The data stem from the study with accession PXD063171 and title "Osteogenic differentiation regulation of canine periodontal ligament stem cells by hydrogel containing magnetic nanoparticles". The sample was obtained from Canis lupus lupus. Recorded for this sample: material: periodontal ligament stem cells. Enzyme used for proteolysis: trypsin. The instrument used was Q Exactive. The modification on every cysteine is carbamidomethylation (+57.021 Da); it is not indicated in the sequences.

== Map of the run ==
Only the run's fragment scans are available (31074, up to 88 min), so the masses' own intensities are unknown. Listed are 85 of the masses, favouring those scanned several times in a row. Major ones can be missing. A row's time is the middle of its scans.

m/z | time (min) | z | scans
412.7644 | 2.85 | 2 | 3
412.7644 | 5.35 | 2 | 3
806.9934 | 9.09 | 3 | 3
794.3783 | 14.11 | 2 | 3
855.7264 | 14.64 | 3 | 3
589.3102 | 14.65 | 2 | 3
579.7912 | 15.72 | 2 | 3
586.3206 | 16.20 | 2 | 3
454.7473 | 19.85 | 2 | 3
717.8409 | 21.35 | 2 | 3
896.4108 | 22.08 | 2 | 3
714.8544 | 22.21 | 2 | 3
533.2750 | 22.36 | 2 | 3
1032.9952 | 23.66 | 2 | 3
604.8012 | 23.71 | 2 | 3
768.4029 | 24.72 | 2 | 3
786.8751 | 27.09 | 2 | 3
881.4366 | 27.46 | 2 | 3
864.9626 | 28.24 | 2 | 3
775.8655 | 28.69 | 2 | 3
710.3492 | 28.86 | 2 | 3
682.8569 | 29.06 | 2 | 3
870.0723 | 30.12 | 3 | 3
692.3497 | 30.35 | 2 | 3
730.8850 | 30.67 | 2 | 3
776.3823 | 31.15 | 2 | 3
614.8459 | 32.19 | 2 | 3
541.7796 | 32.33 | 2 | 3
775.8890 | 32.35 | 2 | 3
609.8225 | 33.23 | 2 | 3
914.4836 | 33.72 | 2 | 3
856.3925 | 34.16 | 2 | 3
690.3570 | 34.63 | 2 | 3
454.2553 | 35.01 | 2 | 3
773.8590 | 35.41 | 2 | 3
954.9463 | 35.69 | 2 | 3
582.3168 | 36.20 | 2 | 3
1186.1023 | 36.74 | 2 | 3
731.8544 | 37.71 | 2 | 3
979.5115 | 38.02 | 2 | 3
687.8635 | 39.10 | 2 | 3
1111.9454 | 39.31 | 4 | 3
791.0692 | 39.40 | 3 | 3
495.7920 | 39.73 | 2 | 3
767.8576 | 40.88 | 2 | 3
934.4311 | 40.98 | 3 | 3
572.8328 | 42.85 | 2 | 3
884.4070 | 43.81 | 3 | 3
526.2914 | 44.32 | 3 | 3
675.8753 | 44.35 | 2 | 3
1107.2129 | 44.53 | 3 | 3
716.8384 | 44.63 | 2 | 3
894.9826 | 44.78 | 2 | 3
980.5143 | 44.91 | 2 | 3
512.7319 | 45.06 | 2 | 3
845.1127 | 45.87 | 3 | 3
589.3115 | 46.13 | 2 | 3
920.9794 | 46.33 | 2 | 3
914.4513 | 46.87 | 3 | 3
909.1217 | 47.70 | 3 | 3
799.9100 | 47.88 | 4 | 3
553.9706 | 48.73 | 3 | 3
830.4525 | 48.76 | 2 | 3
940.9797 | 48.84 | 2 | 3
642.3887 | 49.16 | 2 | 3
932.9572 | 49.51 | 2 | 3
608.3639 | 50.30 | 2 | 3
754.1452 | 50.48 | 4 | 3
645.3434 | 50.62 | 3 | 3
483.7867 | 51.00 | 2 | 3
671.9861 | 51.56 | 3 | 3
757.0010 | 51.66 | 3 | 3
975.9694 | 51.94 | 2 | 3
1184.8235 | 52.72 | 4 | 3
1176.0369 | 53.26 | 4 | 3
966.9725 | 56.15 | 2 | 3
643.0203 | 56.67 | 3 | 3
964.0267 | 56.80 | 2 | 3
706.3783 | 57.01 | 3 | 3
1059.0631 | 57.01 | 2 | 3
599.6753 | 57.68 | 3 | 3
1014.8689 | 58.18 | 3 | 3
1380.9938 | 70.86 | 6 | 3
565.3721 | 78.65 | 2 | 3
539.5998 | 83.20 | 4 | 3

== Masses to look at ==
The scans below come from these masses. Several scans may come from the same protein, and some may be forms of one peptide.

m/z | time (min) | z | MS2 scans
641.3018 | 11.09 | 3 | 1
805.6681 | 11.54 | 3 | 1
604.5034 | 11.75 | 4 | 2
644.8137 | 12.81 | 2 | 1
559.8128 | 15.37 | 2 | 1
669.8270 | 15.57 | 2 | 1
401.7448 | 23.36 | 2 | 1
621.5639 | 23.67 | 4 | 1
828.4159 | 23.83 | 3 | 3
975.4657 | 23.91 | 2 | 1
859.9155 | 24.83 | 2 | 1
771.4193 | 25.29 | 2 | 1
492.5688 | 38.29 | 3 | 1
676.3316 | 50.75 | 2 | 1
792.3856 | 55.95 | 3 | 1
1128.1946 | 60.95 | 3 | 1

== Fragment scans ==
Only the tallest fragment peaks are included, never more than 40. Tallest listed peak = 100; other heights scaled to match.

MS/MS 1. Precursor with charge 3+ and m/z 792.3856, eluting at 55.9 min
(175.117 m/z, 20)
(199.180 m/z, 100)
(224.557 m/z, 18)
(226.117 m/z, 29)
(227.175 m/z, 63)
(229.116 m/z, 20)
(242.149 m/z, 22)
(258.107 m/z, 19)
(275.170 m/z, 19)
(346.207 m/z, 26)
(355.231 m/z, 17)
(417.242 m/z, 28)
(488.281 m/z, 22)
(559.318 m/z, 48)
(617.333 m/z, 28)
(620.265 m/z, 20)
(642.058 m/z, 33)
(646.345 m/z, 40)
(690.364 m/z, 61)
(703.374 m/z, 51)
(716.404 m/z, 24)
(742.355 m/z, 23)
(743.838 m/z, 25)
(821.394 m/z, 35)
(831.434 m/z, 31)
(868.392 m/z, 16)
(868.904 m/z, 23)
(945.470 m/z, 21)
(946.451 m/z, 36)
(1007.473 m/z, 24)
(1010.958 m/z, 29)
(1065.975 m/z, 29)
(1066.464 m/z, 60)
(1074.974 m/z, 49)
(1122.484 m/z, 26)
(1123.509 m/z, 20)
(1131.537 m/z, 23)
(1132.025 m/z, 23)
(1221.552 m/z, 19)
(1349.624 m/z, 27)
Top candidate: ILQEYIEHQVDDAMMAAAAQK
ID confidence: almost certain
Fragment ions:
a(2) 199.18
b(2) 227.18
int LQ 242.15
int QE 258.11
y(2) 275.17
y(3) 346.21
b(3) 355.23
y(4) 417.24
y(5) 488.28
y(6) 559.32
y(7) 690.36
b(12)^2 742.36
y(14)^2 743.84
y(8) 821.39
y(17)^2 946.45
y(10) 1007.47
y(18)^2 1010.96
y(19)-18^2 1065.98
y(19)-17^2 1066.46
y(19)^2 1074.97
y(11) 1122.48
y(20)^2 1131.54
y(12) 1221.55
y(13) 1349.62

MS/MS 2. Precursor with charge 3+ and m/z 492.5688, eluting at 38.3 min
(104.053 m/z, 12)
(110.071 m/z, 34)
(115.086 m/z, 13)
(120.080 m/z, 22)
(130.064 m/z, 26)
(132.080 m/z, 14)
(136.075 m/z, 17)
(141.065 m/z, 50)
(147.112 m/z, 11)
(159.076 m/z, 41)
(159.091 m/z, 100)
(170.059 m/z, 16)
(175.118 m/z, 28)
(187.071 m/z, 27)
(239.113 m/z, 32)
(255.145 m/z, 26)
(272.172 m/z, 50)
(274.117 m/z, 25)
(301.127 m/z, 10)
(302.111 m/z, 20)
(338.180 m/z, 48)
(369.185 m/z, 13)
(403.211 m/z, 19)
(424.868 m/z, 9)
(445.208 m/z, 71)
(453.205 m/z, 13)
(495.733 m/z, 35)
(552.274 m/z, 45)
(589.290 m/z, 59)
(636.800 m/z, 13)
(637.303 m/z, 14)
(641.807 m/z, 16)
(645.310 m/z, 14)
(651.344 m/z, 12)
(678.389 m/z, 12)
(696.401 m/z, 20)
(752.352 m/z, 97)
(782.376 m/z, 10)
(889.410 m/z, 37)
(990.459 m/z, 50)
Top candidate: ADWLTHYWMPR
ID confidence: almost certain
Fragment ions:
immonium M 104.05
immonium H 110.07
immonium Y 136.08
a(2) 159.08
immonium W 159.09
y(1) 175.12
b(2) 187.07
int TH 239.11
y(2)-17 255.15
y(2) 272.17
int DW-28 274.12
int HY 301.13
int DW 302.11
y(3) 403.21
y(6)^2 445.21
y(7)^2 495.73
y(8)^2 552.27
y(4) 589.29
y(9)-17^2 636.80
y(9)-17^2 M+1 637.30
y(9)^2 645.31
y(5) 752.35
y(6) 889.41
y(7) 990.46

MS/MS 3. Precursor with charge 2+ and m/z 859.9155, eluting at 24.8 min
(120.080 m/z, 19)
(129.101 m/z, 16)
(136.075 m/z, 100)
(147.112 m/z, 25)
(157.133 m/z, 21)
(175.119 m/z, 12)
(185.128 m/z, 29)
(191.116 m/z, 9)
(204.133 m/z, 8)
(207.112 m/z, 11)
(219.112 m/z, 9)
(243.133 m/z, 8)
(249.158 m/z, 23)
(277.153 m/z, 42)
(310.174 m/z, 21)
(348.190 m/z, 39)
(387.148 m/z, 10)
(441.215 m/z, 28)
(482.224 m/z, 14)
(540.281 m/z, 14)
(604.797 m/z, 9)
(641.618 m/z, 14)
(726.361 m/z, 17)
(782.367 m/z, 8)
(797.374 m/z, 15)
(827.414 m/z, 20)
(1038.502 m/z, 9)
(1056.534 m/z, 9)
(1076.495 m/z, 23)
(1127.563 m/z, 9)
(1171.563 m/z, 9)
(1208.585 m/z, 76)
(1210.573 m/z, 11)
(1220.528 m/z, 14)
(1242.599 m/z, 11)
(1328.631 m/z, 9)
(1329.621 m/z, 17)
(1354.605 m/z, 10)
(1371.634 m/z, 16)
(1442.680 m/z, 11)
Top candidate: IAYSNDGK[Carbamyl]TWVMYK
ID confidence: highly likely
Fragment ions:
y(1)-18 129.10
immonium Y 136.08
y(1) 147.11
a(2) 157.13
b(2) 185.13
y(2) 310.17
b(3) 348.19
y(3) 441.22
y(4) 540.28
y(5) 726.36
y(6) 827.41
y(8)-17 1038.50
y(11)-17 1354.61
y(11) 1371.63

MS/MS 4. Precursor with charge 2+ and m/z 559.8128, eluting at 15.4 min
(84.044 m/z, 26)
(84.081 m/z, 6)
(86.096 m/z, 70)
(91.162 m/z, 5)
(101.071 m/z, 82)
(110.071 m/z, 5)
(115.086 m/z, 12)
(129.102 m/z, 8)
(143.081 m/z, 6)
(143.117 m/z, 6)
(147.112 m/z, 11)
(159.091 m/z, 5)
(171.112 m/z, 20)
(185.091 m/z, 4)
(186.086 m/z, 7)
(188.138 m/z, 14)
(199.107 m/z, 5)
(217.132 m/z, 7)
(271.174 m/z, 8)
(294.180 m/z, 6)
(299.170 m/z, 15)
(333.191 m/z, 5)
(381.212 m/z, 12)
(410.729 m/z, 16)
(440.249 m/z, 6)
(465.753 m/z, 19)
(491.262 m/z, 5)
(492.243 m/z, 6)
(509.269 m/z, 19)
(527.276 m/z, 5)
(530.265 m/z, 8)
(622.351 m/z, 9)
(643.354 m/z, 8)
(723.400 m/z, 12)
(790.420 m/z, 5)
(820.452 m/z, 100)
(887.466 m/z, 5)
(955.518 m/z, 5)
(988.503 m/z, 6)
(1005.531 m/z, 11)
Top candidate: LGQPTIQSFK
ID confidence: almost certain
Fragment ions:
immonium Q-17 84.04
immonium K-17 84.08
immonium L/I 86.10
immonium Q 101.07
y(1)-18 129.10
a(2) 143.12
y(1) 147.11
b(2) 171.11
int GQ 186.09
int PT 199.11
a(3) 271.17
y(2) 294.18
b(3) 299.17
y(3) 381.21
y(7)^2 410.73
int QPTI 440.25
y(8)-18^2 465.75
y(4)-18 491.26
y(4)-17 492.24
y(4) 509.27
int PTIQS 527.28
y(5) 622.35
y(6) 723.40
y(7) 820.45
y(9)-17 988.50
y(9) 1005.53

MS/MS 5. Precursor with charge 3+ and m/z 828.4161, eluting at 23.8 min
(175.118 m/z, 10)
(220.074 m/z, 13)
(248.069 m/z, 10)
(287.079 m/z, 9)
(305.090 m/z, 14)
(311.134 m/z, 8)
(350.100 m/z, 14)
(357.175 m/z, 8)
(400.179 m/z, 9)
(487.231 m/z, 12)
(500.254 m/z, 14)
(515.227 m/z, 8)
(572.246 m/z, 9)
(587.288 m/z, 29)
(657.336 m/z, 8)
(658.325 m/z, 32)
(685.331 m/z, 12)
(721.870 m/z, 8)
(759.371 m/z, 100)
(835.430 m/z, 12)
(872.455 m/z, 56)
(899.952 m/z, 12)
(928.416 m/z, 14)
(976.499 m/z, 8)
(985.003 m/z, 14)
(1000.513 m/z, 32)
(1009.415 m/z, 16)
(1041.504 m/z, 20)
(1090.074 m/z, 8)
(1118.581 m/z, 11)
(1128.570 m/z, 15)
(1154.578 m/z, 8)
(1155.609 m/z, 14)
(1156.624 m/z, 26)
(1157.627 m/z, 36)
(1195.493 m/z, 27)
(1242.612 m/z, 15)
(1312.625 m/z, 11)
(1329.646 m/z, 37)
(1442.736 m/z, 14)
Top candidate: CSGPLGIEGGIISNQQITASSTHR
ID confidence: almost certain
Fragment ions:
y(1) 175.12
a(2) 220.07
b(2) 248.07
b(3)-18 287.08
b(3) 305.09
int GIEG 357.18
a(5) 487.23
y(4) 500.25
b(5) 515.23
b(6) 572.25
y(5) 587.29
a(7) 657.34
y(6) 658.33
b(7) 685.33
y(13)^2 721.87
y(7) 759.37
y(16)^2 835.43
y(8) 872.46
y(17)^2 899.95
b(10) 928.42
y(19)-17^2 976.50
y(19)^2 985.00
y(9) 1000.51
b(11) 1041.50
y(21)^2 1090.07
y(22)^2 1118.58
y(10) 1128.57
b(12) 1154.58
y(11) 1242.61
y(12)-17 1312.63
y(12) 1329.65
y(13) 1442.74

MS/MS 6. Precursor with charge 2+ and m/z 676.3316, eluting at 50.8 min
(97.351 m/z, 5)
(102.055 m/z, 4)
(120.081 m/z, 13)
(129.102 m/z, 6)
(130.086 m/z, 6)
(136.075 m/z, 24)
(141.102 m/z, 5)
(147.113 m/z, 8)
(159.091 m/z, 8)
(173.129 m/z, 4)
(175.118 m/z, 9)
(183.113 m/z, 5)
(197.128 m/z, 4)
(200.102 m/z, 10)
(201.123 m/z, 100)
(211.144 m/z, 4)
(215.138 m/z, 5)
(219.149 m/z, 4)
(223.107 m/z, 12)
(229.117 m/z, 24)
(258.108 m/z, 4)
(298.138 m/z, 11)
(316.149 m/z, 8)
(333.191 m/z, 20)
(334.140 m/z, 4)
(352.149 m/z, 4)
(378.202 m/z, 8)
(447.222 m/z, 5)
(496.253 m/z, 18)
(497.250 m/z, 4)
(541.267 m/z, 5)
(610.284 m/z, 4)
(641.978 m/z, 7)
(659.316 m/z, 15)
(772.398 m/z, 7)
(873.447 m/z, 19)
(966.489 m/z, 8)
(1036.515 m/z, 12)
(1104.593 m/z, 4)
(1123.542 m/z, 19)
Top candidate: DLSYTLYYWK
ID confidence: almost certain
Fragment ions:
y(1)-18 129.10
y(1)-17 130.09
immonium Y 136.08
y(1) 147.11
immonium W 159.09
int TL-18 197.13
a(2) 201.12
int TL 215.14
b(2) 229.12
b(3)-18 298.14
b(3) 316.15
y(2) 333.19
int SYT-18 334.14
int SYT 352.15
int YTL 378.20
y(3) 496.25
int YTLY 541.27
y(4) 659.32
y(5) 772.40
y(6) 873.45
y(7) 1036.52
y(8) 1123.54

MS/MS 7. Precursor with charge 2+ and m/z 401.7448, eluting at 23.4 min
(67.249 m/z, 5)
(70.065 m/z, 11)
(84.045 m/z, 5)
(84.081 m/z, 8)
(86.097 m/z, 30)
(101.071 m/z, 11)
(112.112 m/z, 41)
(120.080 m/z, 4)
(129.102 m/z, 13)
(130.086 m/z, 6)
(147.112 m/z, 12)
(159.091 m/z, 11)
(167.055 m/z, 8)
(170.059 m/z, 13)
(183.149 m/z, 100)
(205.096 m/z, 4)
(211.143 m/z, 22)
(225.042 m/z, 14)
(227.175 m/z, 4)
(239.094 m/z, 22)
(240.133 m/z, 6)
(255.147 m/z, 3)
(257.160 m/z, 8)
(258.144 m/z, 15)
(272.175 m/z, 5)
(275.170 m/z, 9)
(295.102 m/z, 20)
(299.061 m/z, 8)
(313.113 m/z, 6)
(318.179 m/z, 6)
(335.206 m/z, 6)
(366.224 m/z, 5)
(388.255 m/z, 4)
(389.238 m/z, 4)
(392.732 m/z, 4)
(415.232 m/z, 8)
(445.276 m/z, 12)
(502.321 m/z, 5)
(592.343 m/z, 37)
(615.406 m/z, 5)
Top candidate: [Delta:H(2)C(2)]-ALFGLQK
ID confidence: highly likely
Fragment ions:
a(1) 70.07
immonium Q-17 84.05
immonium K-17 84.08
immonium L/I 86.10
immonium Q 101.07
immonium F 120.08
y(1)-18 129.10
y(1)-17 130.09
y(1) 147.11
a(2) 183.15
int FG 205.10
b(2) 211.14
y(2)-18 257.16
y(2)-17 258.14
y(2) 275.17
int LFG 318.18
y(3) 388.26
b(4) 415.23
y(4) 445.28
y(5) 592.34

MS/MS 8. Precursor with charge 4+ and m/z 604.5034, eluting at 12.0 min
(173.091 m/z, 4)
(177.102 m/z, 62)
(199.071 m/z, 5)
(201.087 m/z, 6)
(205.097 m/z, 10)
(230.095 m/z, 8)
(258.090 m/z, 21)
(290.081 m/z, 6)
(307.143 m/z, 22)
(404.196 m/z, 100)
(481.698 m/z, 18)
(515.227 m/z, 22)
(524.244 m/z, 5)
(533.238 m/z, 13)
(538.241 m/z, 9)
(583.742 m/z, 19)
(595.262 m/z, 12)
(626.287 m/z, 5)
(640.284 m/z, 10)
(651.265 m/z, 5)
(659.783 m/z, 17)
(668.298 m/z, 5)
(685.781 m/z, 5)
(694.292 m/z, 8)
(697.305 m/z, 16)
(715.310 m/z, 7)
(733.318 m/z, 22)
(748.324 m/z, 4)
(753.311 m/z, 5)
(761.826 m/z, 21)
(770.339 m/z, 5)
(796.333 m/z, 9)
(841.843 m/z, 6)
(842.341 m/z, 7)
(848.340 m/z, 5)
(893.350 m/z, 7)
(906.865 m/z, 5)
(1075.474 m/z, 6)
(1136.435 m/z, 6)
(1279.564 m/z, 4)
Top candidate: GFN[Deamidated]GIHCQHNINECEAEPCK
ID confidence: more likely than not
Alternative assignments: GFNGIHCQHN[Deamidated]INECEAEPCK (less likely)
The fragments leave the site open.
Fragment ions, taking the likeliest candidate:
int EA-28 173.09
a(2) 177.10
int EA 201.09
b(2) 205.10
int PC-28 230.10
int PC 258.09
int EC 290.08
y(2) 307.14
y(3) 404.20
y(4)-18 515.23
y(4) 533.24
b(10)^2 583.74
b(11)^2 640.28
b(12)^2 697.31
y(6)-18 715.31
y(6) 733.32
b(13)-17^2 753.31
b(13)^2 761.83
b(14)^2 841.84
b(14)^2 M+1 842.34
y(7) 893.35
y(9) 1136.44
b(11) 1279.56

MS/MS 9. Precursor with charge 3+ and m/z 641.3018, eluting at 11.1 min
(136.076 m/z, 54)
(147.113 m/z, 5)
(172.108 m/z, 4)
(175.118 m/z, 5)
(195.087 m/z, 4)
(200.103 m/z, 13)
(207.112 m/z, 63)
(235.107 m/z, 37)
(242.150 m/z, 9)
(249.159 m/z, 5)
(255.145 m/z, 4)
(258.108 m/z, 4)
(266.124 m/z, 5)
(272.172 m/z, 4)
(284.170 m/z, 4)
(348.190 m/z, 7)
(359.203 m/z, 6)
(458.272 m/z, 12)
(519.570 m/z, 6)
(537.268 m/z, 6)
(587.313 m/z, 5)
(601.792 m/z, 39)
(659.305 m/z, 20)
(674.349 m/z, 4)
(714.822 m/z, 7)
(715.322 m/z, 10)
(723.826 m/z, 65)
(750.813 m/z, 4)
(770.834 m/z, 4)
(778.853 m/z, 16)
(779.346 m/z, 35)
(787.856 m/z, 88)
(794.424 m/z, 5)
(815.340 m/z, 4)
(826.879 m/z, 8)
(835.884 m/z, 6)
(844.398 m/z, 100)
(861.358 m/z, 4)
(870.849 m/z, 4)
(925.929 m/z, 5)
Top candidate: AYLQEDERENSEVSPR
ID confidence: almost certain
Fragment ions:
immonium Y 136.08
y(1) 175.12
a(2) 207.11
b(2) 235.11
int LQ 242.15
y(2)-17 255.15
int QE 258.11
y(2) 272.17
b(3) 348.19
y(3) 359.20
y(4) 458.27
y(9)^2 537.27
y(5) 587.31
y(10)^2 601.79
y(11)^2 659.31
y(6) 674.35
y(12)-18^2 714.82
y(12)-18^2 M+1 715.32
y(12)^2 723.83
y(13)-18^2 778.85
y(13)-17^2 779.35
y(13)^2 787.86
y(14)-17^2 835.88
y(14)^2 844.40
y(15)^2 925.93

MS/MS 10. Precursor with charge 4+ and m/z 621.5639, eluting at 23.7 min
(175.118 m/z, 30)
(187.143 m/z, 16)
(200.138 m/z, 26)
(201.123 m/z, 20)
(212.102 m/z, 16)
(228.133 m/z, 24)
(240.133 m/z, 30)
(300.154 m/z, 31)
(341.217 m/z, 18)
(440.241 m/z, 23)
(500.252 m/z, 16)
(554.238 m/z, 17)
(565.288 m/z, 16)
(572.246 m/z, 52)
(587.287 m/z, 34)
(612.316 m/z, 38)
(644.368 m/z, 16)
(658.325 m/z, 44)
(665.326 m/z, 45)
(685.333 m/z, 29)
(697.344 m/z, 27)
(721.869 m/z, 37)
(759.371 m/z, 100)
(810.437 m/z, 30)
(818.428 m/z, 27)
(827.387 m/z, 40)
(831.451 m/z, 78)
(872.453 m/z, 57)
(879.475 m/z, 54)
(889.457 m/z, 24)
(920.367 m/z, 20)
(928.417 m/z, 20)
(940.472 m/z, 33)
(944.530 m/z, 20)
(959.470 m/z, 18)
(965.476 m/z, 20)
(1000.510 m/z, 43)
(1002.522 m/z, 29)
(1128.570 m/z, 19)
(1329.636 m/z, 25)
Same neutral mass as scan 5, in a different charge state and at about the same time. Shared peaks include scan 5's y(5), y(6), y(7), y(8), y(9), y(10), y(12) and y(13)^2.
Top candidate: CSGPLGIEGGIISNQQITASSTHR
ID confidence: almost certain
Fragment ions:
y(1) 175.12
int IS 201.12
int GGI 228.13
int GIE 300.15
int GGII 341.22
y(4) 500.25
b(6)-18 554.24
b(6) 572.25
y(5) 587.29
y(6) 658.33
y(12)^2 665.33
b(7) 685.33
y(13)^2 721.87
y(7) 759.37
y(8) 872.45
b(10) 928.42
y(9) 1000.51
y(10) 1128.57
y(12) 1329.64

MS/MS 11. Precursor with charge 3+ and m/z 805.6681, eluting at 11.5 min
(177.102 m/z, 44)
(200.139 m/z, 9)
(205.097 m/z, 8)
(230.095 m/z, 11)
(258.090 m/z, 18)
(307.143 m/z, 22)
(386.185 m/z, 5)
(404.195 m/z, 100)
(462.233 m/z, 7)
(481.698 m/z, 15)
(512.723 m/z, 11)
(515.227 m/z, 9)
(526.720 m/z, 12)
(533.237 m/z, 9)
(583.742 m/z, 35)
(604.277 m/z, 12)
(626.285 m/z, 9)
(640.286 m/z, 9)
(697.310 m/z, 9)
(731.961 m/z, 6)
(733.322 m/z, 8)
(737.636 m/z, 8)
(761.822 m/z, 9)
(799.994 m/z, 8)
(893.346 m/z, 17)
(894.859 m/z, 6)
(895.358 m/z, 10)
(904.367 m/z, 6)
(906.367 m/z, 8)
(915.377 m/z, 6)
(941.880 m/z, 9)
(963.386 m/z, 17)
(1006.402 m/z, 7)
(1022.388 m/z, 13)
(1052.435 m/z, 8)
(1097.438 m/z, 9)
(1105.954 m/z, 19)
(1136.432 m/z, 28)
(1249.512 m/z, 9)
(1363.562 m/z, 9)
Top candidate: GFN[Deamidated]GIHCQHNINECEAEPCK
ID confidence: highly likely
Fragment ions:
a(2) 177.10
b(2) 205.10
int PC-28 230.10
int PC 258.09
y(2) 307.14
y(3)-18 386.19
y(3) 404.20
y(4)-18 515.23
b(9)^2 526.72
y(4) 533.24
b(10)^2 583.74
y(5) 604.28
b(11)^2 640.29
b(12)^2 697.31
y(6) 733.32
y(18)^3 737.64
b(13)^2 761.82
precursor-17^3 799.99
y(7) 893.35
y(14)^2 894.86
y(14)^2 M+1 895.36
b(15)^2 906.37
b(8) 915.38
b(16)^2 941.88
y(15)^2 963.39
b(17)^2 1006.40
y(8) 1022.39
b(9) 1052.44
y(18)-17^2 1097.44
y(18)^2 1105.95
y(9) 1136.43
y(10) 1249.51
y(11) 1363.56

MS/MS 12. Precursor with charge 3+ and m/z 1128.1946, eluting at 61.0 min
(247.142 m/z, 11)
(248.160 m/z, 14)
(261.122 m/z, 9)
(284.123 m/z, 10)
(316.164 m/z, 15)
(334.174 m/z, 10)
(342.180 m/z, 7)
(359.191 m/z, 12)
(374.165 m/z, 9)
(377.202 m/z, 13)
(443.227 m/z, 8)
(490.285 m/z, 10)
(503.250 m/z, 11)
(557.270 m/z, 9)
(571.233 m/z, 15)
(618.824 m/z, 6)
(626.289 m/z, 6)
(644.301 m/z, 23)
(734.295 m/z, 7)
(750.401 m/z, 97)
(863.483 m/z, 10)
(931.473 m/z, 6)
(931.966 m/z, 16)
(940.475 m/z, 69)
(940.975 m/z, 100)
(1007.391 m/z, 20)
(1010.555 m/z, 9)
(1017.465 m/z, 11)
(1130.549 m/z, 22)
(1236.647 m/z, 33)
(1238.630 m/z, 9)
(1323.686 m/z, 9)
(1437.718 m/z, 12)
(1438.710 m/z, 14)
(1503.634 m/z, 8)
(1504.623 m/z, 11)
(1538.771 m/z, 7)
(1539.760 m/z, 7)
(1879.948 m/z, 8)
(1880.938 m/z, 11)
Top candidate: VFSYPADATDYSGEPPFTNSPEFIPYIETK
ID confidence: highly likely
Fragment ions:
b(2) 247.14
y(2) 248.16
int YP 261.12
int PAD 284.12
b(3)-18 316.16
b(3) 334.17
int PPF 342.18
y(3)-18 359.19
y(3) 377.20
int PPFT 443.23
y(4) 490.29
int PYIE 503.25
int PPFTN 557.27
int PADATD 571.23
y(10)^2 618.82
int PPFTNS 644.30
y(6) 750.40
y(7) 863.48
y(16)-18^2 931.47
y(16)-17^2 931.97
y(16)^2 940.48
y(16)^2 M+1 940.98
y(8) 1010.56
y(10) 1236.65
y(11) 1323.69
y(12) 1437.72
y(12) M+1 1438.71
b(14) 1503.63
y(13) 1538.77
y(16) 1879.95
y(16) M+1 1880.94

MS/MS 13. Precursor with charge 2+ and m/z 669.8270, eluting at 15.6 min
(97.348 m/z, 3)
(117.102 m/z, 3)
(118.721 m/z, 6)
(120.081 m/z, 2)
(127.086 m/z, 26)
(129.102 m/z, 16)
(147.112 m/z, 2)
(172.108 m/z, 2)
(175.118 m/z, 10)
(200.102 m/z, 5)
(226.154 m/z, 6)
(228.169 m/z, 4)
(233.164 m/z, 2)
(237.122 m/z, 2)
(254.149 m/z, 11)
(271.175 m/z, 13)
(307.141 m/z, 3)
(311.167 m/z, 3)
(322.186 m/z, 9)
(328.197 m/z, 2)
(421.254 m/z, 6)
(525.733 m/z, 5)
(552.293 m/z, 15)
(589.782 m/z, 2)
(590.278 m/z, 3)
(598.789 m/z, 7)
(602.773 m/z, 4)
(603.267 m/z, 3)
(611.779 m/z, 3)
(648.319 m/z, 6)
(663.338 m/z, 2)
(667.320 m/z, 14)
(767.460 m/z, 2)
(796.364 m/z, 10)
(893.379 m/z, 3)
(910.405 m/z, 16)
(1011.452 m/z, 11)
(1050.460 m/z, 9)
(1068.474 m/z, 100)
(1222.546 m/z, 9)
Top candidate: VK[Carbamyl]GTNEDMVFR
ID confidence: more likely than not
Alternative assignments: [Carbamyl]-VKGTNEDMVFR (less likely)
The fragments leave the site open.
Fragment ions, taking the likeliest candidate:
immonium F 120.08
y(1) 175.12
b(2)-17 254.15
b(2) 271.18
b(3)-17 311.17
y(2) 322.19
b(3) 328.20
y(3) 421.25
y(9)-18^2 525.73
y(4) 552.29
y(10)-17^2 611.78
y(5) 667.32
y(6) 796.36
y(7)-17 893.38
y(7) 910.41
y(8) 1011.45
y(9)-18 1050.46
y(9) 1068.47
y(10)-17 1222.55

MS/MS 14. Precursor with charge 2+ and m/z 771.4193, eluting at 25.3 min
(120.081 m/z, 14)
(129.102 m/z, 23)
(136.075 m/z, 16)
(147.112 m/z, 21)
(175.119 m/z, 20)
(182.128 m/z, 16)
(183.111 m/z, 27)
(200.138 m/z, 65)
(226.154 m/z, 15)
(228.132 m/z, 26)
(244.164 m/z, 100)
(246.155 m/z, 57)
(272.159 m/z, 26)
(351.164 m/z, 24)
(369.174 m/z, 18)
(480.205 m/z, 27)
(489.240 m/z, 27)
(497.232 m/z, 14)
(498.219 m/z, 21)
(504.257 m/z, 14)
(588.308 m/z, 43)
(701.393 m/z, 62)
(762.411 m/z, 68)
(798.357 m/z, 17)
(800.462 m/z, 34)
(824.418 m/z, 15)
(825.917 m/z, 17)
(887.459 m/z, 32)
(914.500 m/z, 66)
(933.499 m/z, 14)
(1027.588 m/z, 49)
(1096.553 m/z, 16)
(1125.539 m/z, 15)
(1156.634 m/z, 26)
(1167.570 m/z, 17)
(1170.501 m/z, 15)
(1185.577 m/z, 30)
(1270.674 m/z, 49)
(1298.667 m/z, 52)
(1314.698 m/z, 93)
Top candidate: QVGTELNVIVQDAR
ID confidence: almost certain
Fragment ions:
y(1) 175.12
a(2) 200.14
b(2) 228.13
y(2) 246.16
b(4)-17 369.17
y(4) 489.24
b(5)-18 497.23
b(5)-17 498.22
y(5) 588.31
y(6) 701.39
precursor-18^2 762.41
y(7) 800.46
b(8)-17 824.42
y(8) 914.50
y(9) 1027.59
y(10) 1156.63
y(12) 1314.70

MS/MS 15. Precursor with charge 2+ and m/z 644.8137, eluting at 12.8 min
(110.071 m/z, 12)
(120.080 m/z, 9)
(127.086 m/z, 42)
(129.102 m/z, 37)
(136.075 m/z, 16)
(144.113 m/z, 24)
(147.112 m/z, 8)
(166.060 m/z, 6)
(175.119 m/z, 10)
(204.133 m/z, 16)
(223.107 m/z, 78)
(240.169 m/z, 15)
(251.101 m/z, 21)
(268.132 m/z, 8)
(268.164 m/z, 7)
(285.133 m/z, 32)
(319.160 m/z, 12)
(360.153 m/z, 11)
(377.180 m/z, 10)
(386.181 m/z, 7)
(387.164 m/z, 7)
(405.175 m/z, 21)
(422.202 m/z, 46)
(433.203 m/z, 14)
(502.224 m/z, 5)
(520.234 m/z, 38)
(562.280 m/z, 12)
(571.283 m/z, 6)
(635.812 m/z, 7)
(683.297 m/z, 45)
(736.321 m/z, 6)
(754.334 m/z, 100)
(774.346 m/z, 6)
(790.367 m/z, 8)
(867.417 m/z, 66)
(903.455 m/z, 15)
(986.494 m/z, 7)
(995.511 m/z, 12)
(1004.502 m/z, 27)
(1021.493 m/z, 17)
Top candidate: SYK[Carbamyl]IAYSNDGK
ID confidence: highly likely
Fragment ions:
y(1)-18 129.10
immonium Y 136.08
y(1) 147.11
y(2) 204.13
a(2) 223.11
b(2) 251.10
y(3) 319.16
b(3)-17 405.18
b(3) 422.20
y(4) 433.20
y(5)-18 502.22
y(5) 520.23
y(6) 683.30
y(7)-18 736.32
y(7) 754.33
y(8) 867.42
y(9)-17 1021.49

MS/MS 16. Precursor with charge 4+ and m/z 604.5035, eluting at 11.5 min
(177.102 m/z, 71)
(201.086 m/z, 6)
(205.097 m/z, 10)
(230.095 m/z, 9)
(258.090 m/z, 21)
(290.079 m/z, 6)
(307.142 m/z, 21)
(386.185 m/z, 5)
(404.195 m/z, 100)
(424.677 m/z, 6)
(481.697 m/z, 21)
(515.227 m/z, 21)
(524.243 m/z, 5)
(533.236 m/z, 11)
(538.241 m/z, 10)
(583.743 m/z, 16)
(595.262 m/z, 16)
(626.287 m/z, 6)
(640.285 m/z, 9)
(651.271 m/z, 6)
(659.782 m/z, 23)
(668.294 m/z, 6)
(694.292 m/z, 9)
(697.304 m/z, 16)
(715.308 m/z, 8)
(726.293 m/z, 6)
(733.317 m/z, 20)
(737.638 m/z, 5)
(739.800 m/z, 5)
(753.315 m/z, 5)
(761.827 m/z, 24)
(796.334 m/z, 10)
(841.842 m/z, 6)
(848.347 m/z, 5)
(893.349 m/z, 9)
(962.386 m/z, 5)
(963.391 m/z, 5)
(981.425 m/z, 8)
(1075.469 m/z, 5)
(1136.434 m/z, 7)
The same neutral mass as scan 11, at another charge and at about the same time. The peaks in common include that scan's y(2), y(3), y(4), y(6), y(7), y(9), y(15)^2 and y(18)^3.
Top candidate: GFN[Deamidated]GIHCQHNINECEAEPCK
ID confidence: highly likely
Fragment ions:
a(2) 177.10
int EA 201.09
b(2) 205.10
int PC-28 230.10
int PC 258.09
int EC 290.08
y(2) 307.14
y(3)-18 386.19
y(3) 404.20
y(4)-18 515.23
y(4) 533.24
b(10)^2 583.74
b(11)^2 640.29
b(12)^2 697.30
y(6)-18 715.31
y(6) 733.32
y(18)^3 737.64
b(13)-17^2 753.32
b(13)^2 761.83
b(14)^2 841.84
y(7) 893.35
y(15)^2 963.39
y(9) 1136.43

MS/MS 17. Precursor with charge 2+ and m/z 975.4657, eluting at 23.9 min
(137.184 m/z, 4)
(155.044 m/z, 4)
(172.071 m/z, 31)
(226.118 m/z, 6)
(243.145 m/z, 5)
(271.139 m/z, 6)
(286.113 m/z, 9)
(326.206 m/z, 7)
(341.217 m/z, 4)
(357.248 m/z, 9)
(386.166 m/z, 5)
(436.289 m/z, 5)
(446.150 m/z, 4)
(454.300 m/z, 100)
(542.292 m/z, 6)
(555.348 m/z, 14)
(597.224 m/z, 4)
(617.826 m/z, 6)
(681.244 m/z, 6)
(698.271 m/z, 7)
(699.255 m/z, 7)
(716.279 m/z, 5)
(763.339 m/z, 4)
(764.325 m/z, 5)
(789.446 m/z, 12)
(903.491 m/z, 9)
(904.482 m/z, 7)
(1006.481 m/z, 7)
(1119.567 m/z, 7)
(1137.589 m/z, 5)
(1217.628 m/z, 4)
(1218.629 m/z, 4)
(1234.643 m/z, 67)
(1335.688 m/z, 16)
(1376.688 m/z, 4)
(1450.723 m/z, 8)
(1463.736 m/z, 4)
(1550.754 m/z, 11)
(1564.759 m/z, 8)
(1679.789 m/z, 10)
Top candidate: GNVDNN[Deamidated]TPYANSFTPPIK
ID confidence: more likely than not
Alternative assignments: GNVDN[Deamidated]NTPYANSFTPPIK (less likely)
The fragments leave the site open.
Fragment ions, taking the likeliest candidate:
b(2)-17 155.04
b(2) 172.07
a(3) 243.15
b(3) 271.14
y(3) 357.25
b(4) 386.17
y(4)-18 436.29
int DNN[Deamidated]T 446.15
y(4) 454.30
y(5) 555.35
b(6)-18 597.22
y(11)^2 617.83
b(7)-18 698.27
b(7)-17 699.26
b(7) 716.28
y(7) 789.45
y(8) 903.49
y(10) 1137.59
y(11) 1234.64
y(12) 1335.69
y(13) 1450.72
y(14) 1564.76
y(15) 1679.79

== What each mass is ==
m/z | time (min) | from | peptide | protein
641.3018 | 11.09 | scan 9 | AYLQEDERENSEVSPR | Inositol 1,4,5-trisphosphate receptor (A0A8C0S211)
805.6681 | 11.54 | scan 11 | GFN[Deamidated]GIHCQHNINECEAEPCK | EDIL3
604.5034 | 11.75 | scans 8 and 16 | GFN[Deamidated]GIHCQHNINECEAEPCK | EDIL3
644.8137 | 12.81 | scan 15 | SYK[Carbamyl]IAYSNDGK | EDIL3
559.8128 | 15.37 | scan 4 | LGQPTIQSFK | Tissue factor (A0A8C0Q6L8)
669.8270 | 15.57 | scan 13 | VK[Carbamyl]GTNEDMVFR (site uncertain) | EDIL3
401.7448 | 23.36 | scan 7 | [Delta:H(2)C(2)]-ALFGLQK | EDIL3
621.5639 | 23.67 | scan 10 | CSGPLGIEGGIISNQQITASSTHR | EDIL3
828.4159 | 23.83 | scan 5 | CSGPLGIEGGIISNQQITASSTHR | EDIL3
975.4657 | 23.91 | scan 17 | GNVDNN[Deamidated]TPYANSFTPPIK (site uncertain) | EDIL3
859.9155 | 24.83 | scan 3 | IAYSNDGK[Carbamyl]TWVMYK | EDIL3
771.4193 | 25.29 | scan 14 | QVGTELNVIVQDAR | Tissue factor (A0A8C0Q6L8)
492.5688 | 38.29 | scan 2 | ADWLTHYWMPR | ASNS
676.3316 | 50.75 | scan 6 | DLSYTLYYWK | Tissue factor (A0A8C0Q6L8)
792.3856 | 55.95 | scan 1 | ILQEYIEHQVDDAMMAAAAQK | ASNS
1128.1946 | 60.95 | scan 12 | VFSYPADATDYSGEPPFTNSPEFIPYIETK | Tissue factor (A0A8C0Q6L8)

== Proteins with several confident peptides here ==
- Scans 1 and 2: 2 peptides of Asparagine synthetase [glutamine-hydrolyzing] (ASNS, A0A8P0PR34). These scans cover residues 485-505 and 531-541 of its 562 residues.
- Scans 3, 5, 7, 8, 10, 11, 13, 15, 16 and 17: 7 peptides of EGF-like repeat and discoidin I-like domain-containing protein 3 (EDIL3, A0A8C0Q139). These scans cover residues 110-129, 158-188 and 245-290 of its 480 residues.
- Scans 4, 6, 12 and 14: 4 peptides of Tissue factor (F3, A0A8C0Q6L8). These scans cover residues 119-172 and 191-200 of its 364 residues.